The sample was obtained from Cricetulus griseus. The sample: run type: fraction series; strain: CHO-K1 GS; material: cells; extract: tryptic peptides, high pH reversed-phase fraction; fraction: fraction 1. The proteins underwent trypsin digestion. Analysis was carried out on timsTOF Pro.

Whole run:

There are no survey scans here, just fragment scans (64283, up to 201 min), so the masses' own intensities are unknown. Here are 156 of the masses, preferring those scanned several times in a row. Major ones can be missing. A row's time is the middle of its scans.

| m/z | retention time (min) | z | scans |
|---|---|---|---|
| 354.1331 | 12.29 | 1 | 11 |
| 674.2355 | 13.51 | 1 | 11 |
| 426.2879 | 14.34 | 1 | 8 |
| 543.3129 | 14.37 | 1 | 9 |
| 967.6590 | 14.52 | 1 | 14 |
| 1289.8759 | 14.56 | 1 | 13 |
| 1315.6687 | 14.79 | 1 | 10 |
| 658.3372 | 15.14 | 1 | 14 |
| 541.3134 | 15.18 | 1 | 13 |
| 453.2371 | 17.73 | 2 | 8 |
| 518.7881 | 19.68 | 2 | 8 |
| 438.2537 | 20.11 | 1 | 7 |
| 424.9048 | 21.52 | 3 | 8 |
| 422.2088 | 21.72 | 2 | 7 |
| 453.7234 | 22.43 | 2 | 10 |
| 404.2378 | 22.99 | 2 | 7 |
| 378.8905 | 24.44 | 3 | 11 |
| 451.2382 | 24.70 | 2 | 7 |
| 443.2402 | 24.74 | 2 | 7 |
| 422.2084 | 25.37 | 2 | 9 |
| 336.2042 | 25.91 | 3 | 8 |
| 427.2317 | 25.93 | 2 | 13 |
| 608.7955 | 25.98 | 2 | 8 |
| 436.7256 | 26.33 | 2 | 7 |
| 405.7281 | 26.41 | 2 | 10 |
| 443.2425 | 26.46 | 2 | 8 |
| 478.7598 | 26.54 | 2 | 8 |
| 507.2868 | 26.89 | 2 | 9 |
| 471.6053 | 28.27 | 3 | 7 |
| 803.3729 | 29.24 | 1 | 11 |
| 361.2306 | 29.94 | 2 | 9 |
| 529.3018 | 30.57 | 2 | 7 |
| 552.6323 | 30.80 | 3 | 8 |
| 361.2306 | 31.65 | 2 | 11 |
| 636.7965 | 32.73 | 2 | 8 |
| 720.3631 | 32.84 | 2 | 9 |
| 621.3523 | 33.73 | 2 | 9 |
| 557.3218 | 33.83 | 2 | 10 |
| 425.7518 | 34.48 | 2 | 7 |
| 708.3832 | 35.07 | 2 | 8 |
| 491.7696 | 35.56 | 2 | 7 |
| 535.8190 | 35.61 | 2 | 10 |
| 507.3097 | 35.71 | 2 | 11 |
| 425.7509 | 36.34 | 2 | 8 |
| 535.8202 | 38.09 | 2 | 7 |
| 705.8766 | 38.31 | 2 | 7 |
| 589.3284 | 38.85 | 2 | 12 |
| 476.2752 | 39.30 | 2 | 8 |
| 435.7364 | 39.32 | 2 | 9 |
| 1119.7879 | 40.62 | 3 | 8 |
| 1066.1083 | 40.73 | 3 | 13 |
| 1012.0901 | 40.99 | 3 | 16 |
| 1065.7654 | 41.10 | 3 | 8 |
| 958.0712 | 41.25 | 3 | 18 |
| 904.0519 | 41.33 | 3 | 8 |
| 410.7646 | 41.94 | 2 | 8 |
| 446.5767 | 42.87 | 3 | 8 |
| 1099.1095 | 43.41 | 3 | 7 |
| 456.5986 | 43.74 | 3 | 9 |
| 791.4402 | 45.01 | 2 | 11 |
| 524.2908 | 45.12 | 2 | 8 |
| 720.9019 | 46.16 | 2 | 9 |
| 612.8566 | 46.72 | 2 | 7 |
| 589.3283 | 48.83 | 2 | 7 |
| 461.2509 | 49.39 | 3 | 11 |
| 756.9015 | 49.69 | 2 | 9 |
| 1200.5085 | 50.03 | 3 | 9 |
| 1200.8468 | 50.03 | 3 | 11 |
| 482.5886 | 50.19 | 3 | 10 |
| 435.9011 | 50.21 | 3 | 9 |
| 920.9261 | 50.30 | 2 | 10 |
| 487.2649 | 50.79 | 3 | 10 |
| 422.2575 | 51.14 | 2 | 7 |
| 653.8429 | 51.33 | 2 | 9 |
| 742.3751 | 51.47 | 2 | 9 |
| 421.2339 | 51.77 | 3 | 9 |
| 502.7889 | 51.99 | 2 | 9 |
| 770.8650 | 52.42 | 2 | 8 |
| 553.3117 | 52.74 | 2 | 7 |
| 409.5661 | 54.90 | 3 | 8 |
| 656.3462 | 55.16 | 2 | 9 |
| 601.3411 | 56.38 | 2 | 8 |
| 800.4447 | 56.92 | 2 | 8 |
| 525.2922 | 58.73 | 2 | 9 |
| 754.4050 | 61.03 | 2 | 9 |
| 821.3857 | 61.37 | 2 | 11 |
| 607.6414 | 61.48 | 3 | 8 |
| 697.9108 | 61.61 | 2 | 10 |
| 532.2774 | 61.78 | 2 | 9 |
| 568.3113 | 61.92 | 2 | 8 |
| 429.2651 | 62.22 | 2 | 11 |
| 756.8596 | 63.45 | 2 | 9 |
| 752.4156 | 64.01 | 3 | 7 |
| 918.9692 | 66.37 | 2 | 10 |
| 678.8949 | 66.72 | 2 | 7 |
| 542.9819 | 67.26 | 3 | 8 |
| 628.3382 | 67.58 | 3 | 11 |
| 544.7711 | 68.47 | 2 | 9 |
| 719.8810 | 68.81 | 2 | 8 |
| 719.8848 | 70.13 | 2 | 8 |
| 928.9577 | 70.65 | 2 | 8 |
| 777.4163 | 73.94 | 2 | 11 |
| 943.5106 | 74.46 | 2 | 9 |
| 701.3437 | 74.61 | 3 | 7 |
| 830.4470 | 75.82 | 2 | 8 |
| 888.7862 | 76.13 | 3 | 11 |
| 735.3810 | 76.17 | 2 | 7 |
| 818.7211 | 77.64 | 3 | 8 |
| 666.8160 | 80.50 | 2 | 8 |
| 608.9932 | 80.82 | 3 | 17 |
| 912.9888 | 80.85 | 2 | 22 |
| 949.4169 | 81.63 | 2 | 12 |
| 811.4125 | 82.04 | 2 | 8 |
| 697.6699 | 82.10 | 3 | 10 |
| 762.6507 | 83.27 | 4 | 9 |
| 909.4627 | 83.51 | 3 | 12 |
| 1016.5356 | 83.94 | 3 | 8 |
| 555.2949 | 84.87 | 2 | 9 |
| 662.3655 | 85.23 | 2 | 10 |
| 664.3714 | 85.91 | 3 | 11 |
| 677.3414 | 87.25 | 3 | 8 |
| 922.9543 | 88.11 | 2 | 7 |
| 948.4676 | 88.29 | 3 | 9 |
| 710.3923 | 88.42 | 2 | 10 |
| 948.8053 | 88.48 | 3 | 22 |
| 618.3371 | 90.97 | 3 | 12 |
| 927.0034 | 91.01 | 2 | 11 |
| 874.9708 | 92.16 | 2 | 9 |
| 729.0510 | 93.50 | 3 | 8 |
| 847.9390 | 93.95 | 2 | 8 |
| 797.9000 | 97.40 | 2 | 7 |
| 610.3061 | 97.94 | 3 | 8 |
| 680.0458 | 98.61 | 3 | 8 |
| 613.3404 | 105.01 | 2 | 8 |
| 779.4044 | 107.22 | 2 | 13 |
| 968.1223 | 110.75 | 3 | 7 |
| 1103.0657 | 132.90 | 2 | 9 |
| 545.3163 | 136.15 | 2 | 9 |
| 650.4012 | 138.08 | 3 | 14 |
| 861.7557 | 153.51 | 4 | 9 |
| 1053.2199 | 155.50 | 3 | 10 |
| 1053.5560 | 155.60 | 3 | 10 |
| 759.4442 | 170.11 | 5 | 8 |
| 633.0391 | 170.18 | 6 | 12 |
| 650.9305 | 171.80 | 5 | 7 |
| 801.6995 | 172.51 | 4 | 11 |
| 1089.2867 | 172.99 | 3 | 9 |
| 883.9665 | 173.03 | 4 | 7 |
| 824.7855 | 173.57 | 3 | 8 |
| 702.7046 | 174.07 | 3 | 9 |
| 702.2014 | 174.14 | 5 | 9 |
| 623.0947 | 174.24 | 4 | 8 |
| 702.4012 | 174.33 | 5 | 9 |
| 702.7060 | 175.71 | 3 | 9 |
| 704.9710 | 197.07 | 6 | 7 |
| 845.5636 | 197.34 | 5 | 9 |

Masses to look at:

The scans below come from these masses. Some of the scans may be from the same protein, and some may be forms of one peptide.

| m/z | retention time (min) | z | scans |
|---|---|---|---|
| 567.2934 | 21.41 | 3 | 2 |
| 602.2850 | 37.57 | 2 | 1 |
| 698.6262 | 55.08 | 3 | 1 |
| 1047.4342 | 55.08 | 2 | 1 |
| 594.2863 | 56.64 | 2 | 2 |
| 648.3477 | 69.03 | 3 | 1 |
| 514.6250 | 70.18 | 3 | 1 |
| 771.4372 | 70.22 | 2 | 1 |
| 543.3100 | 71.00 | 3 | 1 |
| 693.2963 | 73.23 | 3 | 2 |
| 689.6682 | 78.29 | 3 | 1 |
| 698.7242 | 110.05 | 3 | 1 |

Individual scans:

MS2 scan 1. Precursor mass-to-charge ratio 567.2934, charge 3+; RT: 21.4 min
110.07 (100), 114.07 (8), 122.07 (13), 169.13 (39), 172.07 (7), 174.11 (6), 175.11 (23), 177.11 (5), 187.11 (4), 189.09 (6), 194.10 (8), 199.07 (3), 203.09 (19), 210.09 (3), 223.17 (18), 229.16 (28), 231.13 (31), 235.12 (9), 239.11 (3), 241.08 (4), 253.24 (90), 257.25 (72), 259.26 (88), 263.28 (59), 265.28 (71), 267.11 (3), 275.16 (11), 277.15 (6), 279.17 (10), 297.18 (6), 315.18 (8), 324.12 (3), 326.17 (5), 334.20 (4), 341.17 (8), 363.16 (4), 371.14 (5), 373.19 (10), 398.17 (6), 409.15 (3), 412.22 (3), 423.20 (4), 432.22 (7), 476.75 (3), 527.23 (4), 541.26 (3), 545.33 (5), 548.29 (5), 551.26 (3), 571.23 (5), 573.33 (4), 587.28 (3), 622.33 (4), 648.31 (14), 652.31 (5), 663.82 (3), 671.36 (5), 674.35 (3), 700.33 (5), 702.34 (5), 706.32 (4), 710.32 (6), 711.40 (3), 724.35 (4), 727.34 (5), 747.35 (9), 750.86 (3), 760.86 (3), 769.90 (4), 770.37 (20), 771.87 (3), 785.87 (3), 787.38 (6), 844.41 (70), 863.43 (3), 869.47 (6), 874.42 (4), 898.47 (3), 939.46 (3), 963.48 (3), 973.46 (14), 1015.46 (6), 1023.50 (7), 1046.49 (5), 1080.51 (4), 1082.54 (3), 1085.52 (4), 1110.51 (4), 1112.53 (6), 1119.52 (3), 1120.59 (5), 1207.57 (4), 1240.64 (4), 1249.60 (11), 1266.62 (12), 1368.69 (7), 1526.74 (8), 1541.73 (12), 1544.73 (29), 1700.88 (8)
Ion assignments:
imm. H: 110.07
y3: 432.22
b2-NH3: 573.33
y7: 844.41
y8: 973.46
y9: 1110.51
y10: 1266.62
Possible identities:
* [+304.2071]-ERHEPVSEQER	high, 95%

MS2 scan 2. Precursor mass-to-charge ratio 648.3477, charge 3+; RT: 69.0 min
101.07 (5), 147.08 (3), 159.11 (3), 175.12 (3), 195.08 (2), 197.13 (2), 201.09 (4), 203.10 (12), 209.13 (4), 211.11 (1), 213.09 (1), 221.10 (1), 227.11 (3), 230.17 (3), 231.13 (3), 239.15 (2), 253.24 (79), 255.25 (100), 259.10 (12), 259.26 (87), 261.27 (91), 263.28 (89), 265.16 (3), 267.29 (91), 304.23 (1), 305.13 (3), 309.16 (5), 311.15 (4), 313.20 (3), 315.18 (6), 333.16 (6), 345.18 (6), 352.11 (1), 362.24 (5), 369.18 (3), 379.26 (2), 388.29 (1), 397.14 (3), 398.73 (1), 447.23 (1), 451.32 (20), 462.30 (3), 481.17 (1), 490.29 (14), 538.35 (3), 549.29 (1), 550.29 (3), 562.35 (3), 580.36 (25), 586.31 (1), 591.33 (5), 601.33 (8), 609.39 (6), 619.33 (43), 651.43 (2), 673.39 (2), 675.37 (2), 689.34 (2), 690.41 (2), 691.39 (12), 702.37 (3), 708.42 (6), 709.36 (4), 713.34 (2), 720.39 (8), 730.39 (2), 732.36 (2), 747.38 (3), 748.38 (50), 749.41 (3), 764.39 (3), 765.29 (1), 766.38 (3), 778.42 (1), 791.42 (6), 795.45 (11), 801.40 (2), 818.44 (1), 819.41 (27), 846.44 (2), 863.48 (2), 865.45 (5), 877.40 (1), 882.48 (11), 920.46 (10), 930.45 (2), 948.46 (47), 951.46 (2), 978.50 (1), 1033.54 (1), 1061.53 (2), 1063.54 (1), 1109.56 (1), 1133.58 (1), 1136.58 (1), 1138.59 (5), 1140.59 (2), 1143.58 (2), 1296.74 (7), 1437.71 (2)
Ion assignments:
imm. Q: 101.07
b1: 362.24
y1: 451.32
a2: 462.30
b2: 490.29
y2-H2O: 562.35
y2: 580.36
a3: 591.33
b3-H2O: 601.33
b3: 619.33
y3-H2O: 690.41
y3-NH3: 691.39
y3: 708.42
a4: 720.39
b4: 748.38
y4-NH3: 778.42
a5: 791.42
y4: 795.45
b5-H2O: 801.40
b5: 819.41
y5-NH3: 865.45
y5: 882.48
a6: 920.46
b6-H2O: 930.45
b6: 948.46
a7: 1033.54
b7: 1061.53
Possible identities:
* [+304.2071]-GQEEAELSSQEK[+304.2071]	very high, 99%

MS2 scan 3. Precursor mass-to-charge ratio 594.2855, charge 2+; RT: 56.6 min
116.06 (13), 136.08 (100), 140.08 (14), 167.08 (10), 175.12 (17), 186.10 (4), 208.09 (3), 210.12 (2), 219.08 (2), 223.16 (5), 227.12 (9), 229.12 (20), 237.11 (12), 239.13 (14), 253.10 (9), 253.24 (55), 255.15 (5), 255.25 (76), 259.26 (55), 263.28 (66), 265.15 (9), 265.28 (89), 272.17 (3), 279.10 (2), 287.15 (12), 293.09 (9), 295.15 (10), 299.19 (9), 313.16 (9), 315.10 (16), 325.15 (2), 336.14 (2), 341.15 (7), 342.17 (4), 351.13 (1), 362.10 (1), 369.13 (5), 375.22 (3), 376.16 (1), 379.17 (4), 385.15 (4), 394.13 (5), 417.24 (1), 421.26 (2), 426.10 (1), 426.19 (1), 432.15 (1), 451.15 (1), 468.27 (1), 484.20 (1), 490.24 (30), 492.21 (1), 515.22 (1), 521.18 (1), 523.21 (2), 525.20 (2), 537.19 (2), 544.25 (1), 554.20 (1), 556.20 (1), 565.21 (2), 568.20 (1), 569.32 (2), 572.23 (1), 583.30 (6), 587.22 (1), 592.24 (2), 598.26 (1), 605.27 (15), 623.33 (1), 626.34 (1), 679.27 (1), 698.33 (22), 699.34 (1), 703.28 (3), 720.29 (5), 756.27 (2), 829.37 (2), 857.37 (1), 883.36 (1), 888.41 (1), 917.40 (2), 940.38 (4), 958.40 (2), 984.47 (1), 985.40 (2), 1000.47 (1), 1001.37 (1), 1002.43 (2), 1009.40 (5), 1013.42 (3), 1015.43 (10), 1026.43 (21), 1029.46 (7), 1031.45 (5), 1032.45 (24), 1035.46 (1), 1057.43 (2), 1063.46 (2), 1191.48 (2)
Ion assignments:
imm. Y: 136.08
y1: 175.12
y4-NH3++: 237.11
y2-NH3: 255.15
y2: 272.17
y3-NH3: 342.17
internal DDM: 362.10
b1: 468.27
y4: 490.24
b2: 583.30
y5: 605.27
b3: 698.33
y6: 720.29
b4: 829.37
Possible identities:
* [+304.2071]-YDDMSPR	very high, 99%

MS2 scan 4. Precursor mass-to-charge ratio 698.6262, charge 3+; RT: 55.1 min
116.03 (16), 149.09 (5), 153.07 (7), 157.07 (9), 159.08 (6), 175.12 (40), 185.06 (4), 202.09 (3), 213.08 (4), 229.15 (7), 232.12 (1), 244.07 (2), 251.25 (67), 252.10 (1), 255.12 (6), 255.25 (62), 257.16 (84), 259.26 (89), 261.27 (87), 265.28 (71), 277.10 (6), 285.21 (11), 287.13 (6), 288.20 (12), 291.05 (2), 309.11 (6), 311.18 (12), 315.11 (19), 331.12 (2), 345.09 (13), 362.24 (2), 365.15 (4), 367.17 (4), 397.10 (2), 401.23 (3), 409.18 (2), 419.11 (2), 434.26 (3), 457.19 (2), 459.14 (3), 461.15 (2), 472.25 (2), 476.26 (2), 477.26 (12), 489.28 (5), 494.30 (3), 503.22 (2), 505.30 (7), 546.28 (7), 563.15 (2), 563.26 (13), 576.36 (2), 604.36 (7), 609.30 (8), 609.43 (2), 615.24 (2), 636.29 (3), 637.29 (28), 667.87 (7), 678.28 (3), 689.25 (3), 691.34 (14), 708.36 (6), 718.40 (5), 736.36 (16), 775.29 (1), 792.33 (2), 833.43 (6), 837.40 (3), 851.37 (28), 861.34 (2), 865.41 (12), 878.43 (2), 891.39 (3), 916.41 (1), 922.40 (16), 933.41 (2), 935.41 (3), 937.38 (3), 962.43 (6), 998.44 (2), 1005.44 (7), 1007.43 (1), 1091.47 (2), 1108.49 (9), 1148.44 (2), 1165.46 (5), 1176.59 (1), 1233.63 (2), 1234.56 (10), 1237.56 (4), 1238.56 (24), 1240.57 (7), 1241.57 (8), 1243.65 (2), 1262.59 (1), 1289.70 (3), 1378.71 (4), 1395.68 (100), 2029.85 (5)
Ion assignments:
y1: 175.12
y2-NH3: 257.16
internal DNT: 331.12
b1: 362.24
y4-NH3: 472.25
b2: 477.26
y4: 489.28
a3: 609.30
y10++: 615.24
b3: 637.29
y6: 691.34
b4: 736.36
y7: 851.37
b5: 865.41
y8: 922.40
y9-CH4SO: 1005.44
b6-H2O: 1007.43
y10-CH4SO: 1165.46
Possible identities:
* [+304.2071]-GDC[+57.0215]VEC[+57.0215]M[+15.9949]AC[+57.0215]SDNTVR	very high, 99%
Probably mixed in: [+304.2071]-EAVNDC[+57.0215]DIR/2 at m/z 698.34, with y2 288.20, b2 505.30, y4 563.26, b3 604.36, y5 678.28, b4 718.40, y6 792.33, b5 833.43, y7 891.39, y8 962.43, b7 1108.49

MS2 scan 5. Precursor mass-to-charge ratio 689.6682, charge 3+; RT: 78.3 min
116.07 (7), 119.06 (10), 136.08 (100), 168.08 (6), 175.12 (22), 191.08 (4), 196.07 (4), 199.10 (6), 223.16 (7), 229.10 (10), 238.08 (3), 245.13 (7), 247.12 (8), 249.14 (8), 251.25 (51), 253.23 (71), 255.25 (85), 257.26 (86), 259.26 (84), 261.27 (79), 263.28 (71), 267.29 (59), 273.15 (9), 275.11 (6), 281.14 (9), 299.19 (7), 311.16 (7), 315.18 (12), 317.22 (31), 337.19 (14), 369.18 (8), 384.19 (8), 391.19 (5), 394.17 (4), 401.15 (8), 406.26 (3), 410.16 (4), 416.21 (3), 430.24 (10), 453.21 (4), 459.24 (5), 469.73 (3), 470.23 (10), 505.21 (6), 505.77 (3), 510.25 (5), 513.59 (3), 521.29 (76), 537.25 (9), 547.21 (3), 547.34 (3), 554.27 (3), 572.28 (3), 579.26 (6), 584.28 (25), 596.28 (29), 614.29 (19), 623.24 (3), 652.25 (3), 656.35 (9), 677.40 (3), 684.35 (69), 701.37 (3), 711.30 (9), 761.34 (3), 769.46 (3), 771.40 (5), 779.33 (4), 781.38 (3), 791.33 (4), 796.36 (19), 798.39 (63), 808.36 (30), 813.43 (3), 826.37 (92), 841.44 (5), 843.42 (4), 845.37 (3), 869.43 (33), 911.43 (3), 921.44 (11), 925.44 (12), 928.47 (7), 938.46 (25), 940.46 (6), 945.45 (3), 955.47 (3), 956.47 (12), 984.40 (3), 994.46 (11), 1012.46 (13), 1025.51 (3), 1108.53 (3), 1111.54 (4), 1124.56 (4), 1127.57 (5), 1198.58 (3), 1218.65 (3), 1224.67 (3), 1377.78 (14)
Ion assignments:
imm. Y: 136.08
y1: 175.12
y3-NH3: 384.19
b1: 406.26
b2: 521.29
y6-H2O: 596.28
y6: 614.29
a3: 656.35
b3: 684.35
y7-H2O: 711.30
b4-NH3: 781.38
b4: 798.39
y8-H2O: 808.36
y8: 826.37
a5: 841.44
b5: 869.43
y9: 925.44
a6: 928.47
b6-H2O: 938.46
b6: 956.47
y10-H2O: 994.46
y10: 1012.46
y11: 1111.54
b8-H2O: 1124.56
y12: 1198.58
Possible identities:
* [+304.2071]-TDYNASVSVPDS[-18.0106]SGPER	low, 40%
* [+304.2071]-TDYNASVSVPDSS[-18.0106]GPER	low, 40%
* [+304.2071]-TDYNASVSVPDSSGPE[-18.0106]R	very low, 5%
Localization is not certain.

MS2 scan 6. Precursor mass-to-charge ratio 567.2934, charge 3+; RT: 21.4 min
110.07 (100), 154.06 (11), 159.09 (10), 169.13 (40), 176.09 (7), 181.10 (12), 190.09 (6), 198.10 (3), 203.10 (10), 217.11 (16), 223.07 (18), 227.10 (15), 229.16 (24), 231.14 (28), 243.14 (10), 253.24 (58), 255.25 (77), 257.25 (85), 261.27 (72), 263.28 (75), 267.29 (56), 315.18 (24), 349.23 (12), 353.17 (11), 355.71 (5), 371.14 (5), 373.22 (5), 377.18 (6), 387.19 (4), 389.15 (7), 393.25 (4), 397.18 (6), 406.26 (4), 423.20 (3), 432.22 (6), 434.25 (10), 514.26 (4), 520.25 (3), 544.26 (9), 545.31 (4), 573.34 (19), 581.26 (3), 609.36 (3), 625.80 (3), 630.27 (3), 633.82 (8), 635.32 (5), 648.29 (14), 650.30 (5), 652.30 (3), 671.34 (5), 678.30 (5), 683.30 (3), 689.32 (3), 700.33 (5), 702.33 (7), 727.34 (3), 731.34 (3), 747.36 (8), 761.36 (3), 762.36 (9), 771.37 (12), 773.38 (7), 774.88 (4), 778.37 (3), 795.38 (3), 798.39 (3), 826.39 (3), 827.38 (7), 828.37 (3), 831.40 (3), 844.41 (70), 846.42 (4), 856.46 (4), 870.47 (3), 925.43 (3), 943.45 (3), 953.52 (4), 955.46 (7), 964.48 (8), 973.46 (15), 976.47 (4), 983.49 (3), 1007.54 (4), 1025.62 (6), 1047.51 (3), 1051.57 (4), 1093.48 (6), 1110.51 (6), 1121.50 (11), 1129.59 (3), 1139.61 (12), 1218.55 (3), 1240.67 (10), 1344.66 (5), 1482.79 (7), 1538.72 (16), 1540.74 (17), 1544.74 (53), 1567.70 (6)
The same precursor as scan 1 and at about the same time. Recurring here: scan 1's y3, y7, y8 and y9.
Ion assignments:
imm. H: 110.07
b3-NH3++: 355.71
a1: 406.26
y3: 432.22
b1: 434.25
b2-NH3: 573.34
y10++: 633.82
y5: 648.29
y6: 747.36
y7-H2O: 826.39
y7-NH3: 827.38
y7: 844.41
b4: 856.46
b5: 953.52
y8-H2O: 955.46
y8: 973.46
y9-NH3: 1093.48
y9: 1110.51
b7: 1139.61
Possible identities:
* [+304.2071]-ERHEPVSEQER	very high, 99%

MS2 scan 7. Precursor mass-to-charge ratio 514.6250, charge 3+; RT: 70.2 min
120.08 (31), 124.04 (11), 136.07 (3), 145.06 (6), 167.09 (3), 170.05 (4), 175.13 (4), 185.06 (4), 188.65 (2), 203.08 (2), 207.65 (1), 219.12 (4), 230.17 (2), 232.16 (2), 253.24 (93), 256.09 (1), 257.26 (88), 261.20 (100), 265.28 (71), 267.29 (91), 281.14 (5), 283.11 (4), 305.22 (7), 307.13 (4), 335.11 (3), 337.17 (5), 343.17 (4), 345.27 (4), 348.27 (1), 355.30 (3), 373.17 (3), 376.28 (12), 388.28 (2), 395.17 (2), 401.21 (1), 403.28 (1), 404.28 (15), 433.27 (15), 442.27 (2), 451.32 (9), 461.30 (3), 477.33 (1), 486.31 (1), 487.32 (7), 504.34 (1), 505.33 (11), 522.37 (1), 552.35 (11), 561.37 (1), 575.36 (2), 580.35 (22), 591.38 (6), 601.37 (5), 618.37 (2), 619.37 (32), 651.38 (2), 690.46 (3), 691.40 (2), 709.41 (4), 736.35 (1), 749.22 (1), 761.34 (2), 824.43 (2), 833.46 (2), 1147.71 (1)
Ion assignments:
b1: 404.28
y1: 451.32
a2: 477.33
b2-H2O: 487.32
b2: 505.33
a3: 591.38
b3-H2O: 601.37
b3: 619.37
y3: 709.41
y4: 824.43
b5: 833.46
Possible identities:
* [+304.2071]-VTNVDEEK[+304.2071]	high, 90%

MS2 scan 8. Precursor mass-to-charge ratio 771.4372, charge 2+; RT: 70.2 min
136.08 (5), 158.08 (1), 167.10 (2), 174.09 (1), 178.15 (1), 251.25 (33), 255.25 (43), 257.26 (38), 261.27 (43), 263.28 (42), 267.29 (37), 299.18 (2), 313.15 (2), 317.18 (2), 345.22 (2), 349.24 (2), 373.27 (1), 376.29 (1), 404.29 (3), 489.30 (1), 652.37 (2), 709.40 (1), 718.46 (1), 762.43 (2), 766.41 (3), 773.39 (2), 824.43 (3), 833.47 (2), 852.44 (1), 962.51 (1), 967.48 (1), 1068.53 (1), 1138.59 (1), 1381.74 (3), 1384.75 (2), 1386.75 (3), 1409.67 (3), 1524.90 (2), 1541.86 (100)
Same neutral mass as scan 7, in a different charge state and at about the same time. The peaks in common include scan 7's b5, y3 and y4.
Ion assignments:
a1: 376.29
y3: 709.40
p-H2O++: 762.43
y4: 824.43
b5: 833.47
b6: 962.51
y7: 1138.59
p: 1541.86
Possible identities:
* [+304.2071]-VTNVDEEK[+304.2071]	high, 90%

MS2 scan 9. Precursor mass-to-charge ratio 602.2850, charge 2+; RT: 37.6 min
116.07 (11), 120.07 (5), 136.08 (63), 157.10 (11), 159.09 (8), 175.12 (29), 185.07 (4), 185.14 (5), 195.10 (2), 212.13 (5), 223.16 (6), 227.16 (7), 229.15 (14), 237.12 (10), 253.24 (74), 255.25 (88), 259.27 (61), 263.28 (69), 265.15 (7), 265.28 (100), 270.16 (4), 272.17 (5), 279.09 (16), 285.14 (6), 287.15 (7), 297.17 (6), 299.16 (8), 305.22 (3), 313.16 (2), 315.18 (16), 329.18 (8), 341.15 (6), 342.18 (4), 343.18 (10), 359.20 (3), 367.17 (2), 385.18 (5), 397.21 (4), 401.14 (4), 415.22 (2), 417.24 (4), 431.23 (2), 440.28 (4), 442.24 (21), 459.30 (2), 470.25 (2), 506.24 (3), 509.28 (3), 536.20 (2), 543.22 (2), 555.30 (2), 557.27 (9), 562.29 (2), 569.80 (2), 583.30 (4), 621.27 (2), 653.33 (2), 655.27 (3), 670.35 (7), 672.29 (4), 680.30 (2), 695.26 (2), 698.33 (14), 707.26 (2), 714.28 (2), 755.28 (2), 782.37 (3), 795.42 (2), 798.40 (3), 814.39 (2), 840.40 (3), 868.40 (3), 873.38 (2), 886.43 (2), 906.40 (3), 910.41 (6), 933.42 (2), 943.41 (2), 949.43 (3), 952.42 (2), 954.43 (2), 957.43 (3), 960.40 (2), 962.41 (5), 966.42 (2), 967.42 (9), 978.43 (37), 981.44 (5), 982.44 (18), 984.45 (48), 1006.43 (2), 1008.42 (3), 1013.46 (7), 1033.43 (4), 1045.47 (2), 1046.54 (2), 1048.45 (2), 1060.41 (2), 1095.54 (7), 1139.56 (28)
Against scan 3, the neutral mass is about 16.00 Da heavier. Recurring here: that scan's b2, b3, y1 and y2. Moved by the same mass: that scan's y4 to 506.24, y5 to 621.27.
Ion assignments:
imm. Y: 136.08
y1: 175.12
y2: 272.17
y3-NH3: 342.18
y3: 359.20
a1: 440.28
y4-CH4SO: 442.24
y4: 506.24
a2: 555.30
y5-CH4SO: 557.27
b2: 583.30
y5: 621.27
a3: 670.35
b3: 698.33
b5-CH4SO: 868.40
Possible identities:
* [+304.2071]-YDDM[+15.9949]SPR	low, 60%

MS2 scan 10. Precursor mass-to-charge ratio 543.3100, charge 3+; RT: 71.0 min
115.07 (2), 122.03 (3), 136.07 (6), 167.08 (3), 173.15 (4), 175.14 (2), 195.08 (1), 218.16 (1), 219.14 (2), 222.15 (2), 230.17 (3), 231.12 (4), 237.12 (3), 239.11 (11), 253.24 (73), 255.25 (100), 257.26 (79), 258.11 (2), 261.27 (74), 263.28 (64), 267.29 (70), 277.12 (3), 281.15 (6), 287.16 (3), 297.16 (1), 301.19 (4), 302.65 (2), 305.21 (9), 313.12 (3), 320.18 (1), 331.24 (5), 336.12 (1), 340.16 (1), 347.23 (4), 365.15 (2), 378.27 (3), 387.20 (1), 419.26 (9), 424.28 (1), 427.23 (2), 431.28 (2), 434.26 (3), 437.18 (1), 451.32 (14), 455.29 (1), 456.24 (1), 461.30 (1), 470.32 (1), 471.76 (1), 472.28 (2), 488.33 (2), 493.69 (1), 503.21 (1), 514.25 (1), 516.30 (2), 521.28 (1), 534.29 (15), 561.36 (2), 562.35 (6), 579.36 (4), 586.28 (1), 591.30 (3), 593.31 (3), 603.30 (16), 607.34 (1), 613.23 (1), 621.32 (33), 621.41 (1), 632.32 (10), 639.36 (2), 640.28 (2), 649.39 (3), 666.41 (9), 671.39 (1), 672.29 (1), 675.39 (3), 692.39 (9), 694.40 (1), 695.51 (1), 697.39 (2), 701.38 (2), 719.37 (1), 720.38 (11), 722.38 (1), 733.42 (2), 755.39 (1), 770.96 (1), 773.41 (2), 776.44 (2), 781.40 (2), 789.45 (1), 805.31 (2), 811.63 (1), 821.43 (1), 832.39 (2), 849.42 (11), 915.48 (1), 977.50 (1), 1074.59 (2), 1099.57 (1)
Ion assignments:
b1: 419.26
y1: 451.32
b2: 534.29
y2-NH3: 562.35
b3-H2O: 603.30
b3: 621.32
y3-NH3: 649.39
y3: 666.41
a4: 692.39
b4: 720.38
b5-NH3: 832.39
b5: 849.42
Possible identities:
* [+304.2071]-NDSVEISQK[+304.2071]	very high, 99%

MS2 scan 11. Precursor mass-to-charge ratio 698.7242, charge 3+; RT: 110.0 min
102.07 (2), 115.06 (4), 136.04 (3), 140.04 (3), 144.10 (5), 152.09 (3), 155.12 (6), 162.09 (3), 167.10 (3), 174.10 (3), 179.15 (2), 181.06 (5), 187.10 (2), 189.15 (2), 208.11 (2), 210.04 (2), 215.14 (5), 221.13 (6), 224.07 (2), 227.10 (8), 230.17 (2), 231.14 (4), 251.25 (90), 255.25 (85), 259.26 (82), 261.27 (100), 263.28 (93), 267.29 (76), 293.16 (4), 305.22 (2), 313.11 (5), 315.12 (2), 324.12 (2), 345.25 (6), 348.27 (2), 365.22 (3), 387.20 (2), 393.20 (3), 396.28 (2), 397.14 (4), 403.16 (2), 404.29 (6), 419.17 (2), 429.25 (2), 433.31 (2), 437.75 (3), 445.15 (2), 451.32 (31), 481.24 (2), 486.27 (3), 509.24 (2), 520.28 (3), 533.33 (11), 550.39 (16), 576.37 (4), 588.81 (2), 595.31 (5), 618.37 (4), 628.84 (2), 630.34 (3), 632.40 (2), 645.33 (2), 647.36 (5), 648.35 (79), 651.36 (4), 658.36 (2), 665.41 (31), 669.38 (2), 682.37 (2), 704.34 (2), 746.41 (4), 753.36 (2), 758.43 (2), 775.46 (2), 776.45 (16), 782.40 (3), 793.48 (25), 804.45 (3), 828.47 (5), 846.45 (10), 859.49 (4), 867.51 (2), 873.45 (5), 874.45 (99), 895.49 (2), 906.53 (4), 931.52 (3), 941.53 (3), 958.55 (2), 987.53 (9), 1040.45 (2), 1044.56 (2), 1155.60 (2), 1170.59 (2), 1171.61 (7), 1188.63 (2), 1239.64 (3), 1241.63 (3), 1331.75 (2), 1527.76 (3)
Ion assignments:
whole tag: 305.22
b1: 404.29
y1-H2O: 433.31
y1: 451.32
b2: 533.33
y2: 550.39
b3-H2O: 630.34
b3: 648.35
y3: 665.41
y4-H2O: 775.46
y4-NH3: 776.45
y4: 793.48
a5: 846.45
b5: 874.45
b6: 987.53
b8-H2O: 1170.59
b8: 1188.63
y9-H2O: 1331.75
b11-NH3: 1527.76
Possible identities:
* [+304.2071]-VEDPEINSIQDVK[+304.2071]	very high, 99%

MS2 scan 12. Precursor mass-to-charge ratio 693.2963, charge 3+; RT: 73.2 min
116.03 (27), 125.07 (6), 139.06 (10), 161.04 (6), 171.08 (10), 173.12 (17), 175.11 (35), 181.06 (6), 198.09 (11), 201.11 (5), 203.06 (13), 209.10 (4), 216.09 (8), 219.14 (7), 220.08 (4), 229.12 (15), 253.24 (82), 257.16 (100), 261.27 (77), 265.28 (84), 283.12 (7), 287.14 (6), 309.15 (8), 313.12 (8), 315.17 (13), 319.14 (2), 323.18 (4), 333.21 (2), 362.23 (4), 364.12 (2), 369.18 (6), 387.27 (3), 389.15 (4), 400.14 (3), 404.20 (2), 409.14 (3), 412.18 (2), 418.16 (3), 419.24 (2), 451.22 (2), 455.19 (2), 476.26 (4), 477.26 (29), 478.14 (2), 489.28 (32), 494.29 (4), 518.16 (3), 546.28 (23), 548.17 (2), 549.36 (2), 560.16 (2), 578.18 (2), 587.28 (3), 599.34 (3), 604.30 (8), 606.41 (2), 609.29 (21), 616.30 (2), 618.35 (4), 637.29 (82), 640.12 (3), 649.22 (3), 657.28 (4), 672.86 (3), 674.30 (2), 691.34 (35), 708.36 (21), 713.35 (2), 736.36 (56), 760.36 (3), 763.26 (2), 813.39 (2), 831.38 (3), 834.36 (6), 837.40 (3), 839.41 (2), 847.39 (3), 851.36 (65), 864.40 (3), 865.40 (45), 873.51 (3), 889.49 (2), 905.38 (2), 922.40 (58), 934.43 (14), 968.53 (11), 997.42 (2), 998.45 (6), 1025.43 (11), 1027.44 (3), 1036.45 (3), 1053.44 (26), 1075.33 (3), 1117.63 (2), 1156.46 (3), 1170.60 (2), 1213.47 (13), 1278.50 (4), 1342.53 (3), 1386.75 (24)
Against scan 4, this peptide measures about 15.99 Da lighter. The peaks in common include that scan's b2, b3, b4, b5, y4, y6, y7 and y8.
Ion assignments:
y2-NH3: 257.16
b1: 362.23
internal SDNT: 418.16
b2: 477.26
y4: 489.28
y5-NH3: 587.28
y5: 604.30
a3: 609.29
b3: 637.29
y6-NH3: 674.30
y6: 691.34
a4: 708.36
b4: 736.36
a5: 837.40
b5-H2O: 847.39
y7: 851.36
b5: 865.40
y8-NH3: 905.38
y8: 922.40
b6: 1025.43
y9: 1053.44
b7: 1156.46
y10: 1213.47
y11: 1342.53
Possible identities:
* [+304.2071]-GDC[+57.0215]VEC[+57.0215]MAC[+57.0215]SDNTVR	very high, 99%

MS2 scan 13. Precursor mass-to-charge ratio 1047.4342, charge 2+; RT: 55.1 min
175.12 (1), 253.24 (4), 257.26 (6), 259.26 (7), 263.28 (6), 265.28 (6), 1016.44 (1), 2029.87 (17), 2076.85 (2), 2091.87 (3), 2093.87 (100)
Ion assignments:
y1: 175.12
p: 2093.87
Possible identities:
* [+304.2071]-GDC[+57.0215]VEC[+57.0215]M[+15.9949]AC[+57.0215]SDNTVR	low, 60%

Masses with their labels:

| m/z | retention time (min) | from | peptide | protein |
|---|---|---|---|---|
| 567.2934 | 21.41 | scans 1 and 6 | [+304.2071]-ERHEPVSEQER | Pdcd11 |
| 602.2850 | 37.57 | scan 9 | [+304.2071]-YDDM[+15.9949]SPR (uncertain) | Hnrnpk, if the peptide is right |
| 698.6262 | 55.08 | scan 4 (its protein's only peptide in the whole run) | [+304.2071]-GDC[+57.0215]VEC[+57.0215]M[+15.9949]AC[+57.0215]SDNTVR | Mpi (rests on one peptide) |
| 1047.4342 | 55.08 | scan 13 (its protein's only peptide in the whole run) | [+304.2071]-GDC[+57.0215]VEC[+57.0215]M[+15.9949]AC[+57.0215]SDNTVR (uncertain) | Mpi, if the peptide is right (rests on one peptide) |
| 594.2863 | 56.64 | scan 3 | [+304.2071]-YDDMSPR | Hnrnpk |
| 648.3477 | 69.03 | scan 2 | [+304.2071]-GQEEAELSSQEK[+304.2071] | Pdcd11 |
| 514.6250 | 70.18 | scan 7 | [+304.2071]-VTNVDEEK[+304.2071] | Pdcd11 |
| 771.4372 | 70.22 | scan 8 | [+304.2071]-VTNVDEEK[+304.2071] | Pdcd11 |
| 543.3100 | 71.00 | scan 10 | [+304.2071]-NDSVEISQK[+304.2071] | Pdcd11 |
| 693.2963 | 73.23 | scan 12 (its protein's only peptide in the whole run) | [+304.2071]-GDC[+57.0215]VEC[+57.0215]MAC[+57.0215]SDNTVR | Mpi (rests on one peptide) |
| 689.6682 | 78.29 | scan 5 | [+304.2071]-TDYNASVSVPDS[-18.0106]SGPER (site uncertain) | Hnrnpk |
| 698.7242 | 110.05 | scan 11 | [+304.2071]-VEDPEINSIQDVK[+304.2071] | Pdcd11 |

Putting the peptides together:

- Scans 1, 2, 6, 7, 8, 10 and 11: 5 peptides of Protein RRP5 homolog (Pdcd11, A0A061IFF9). These scans cover residues 620-628, 783-790, 1312-1324, 1448-1459 and 1471-1481 of its 1870 residues.
- Scans 3 and 5: 2 peptides of Heterogeneous nuclear ribonucleoprotein K (Hnrnpk, A0A8C2MEP8). These scans cover residues 70-86 and 280-286 of its 464 residues. Scan 9 may belong here too.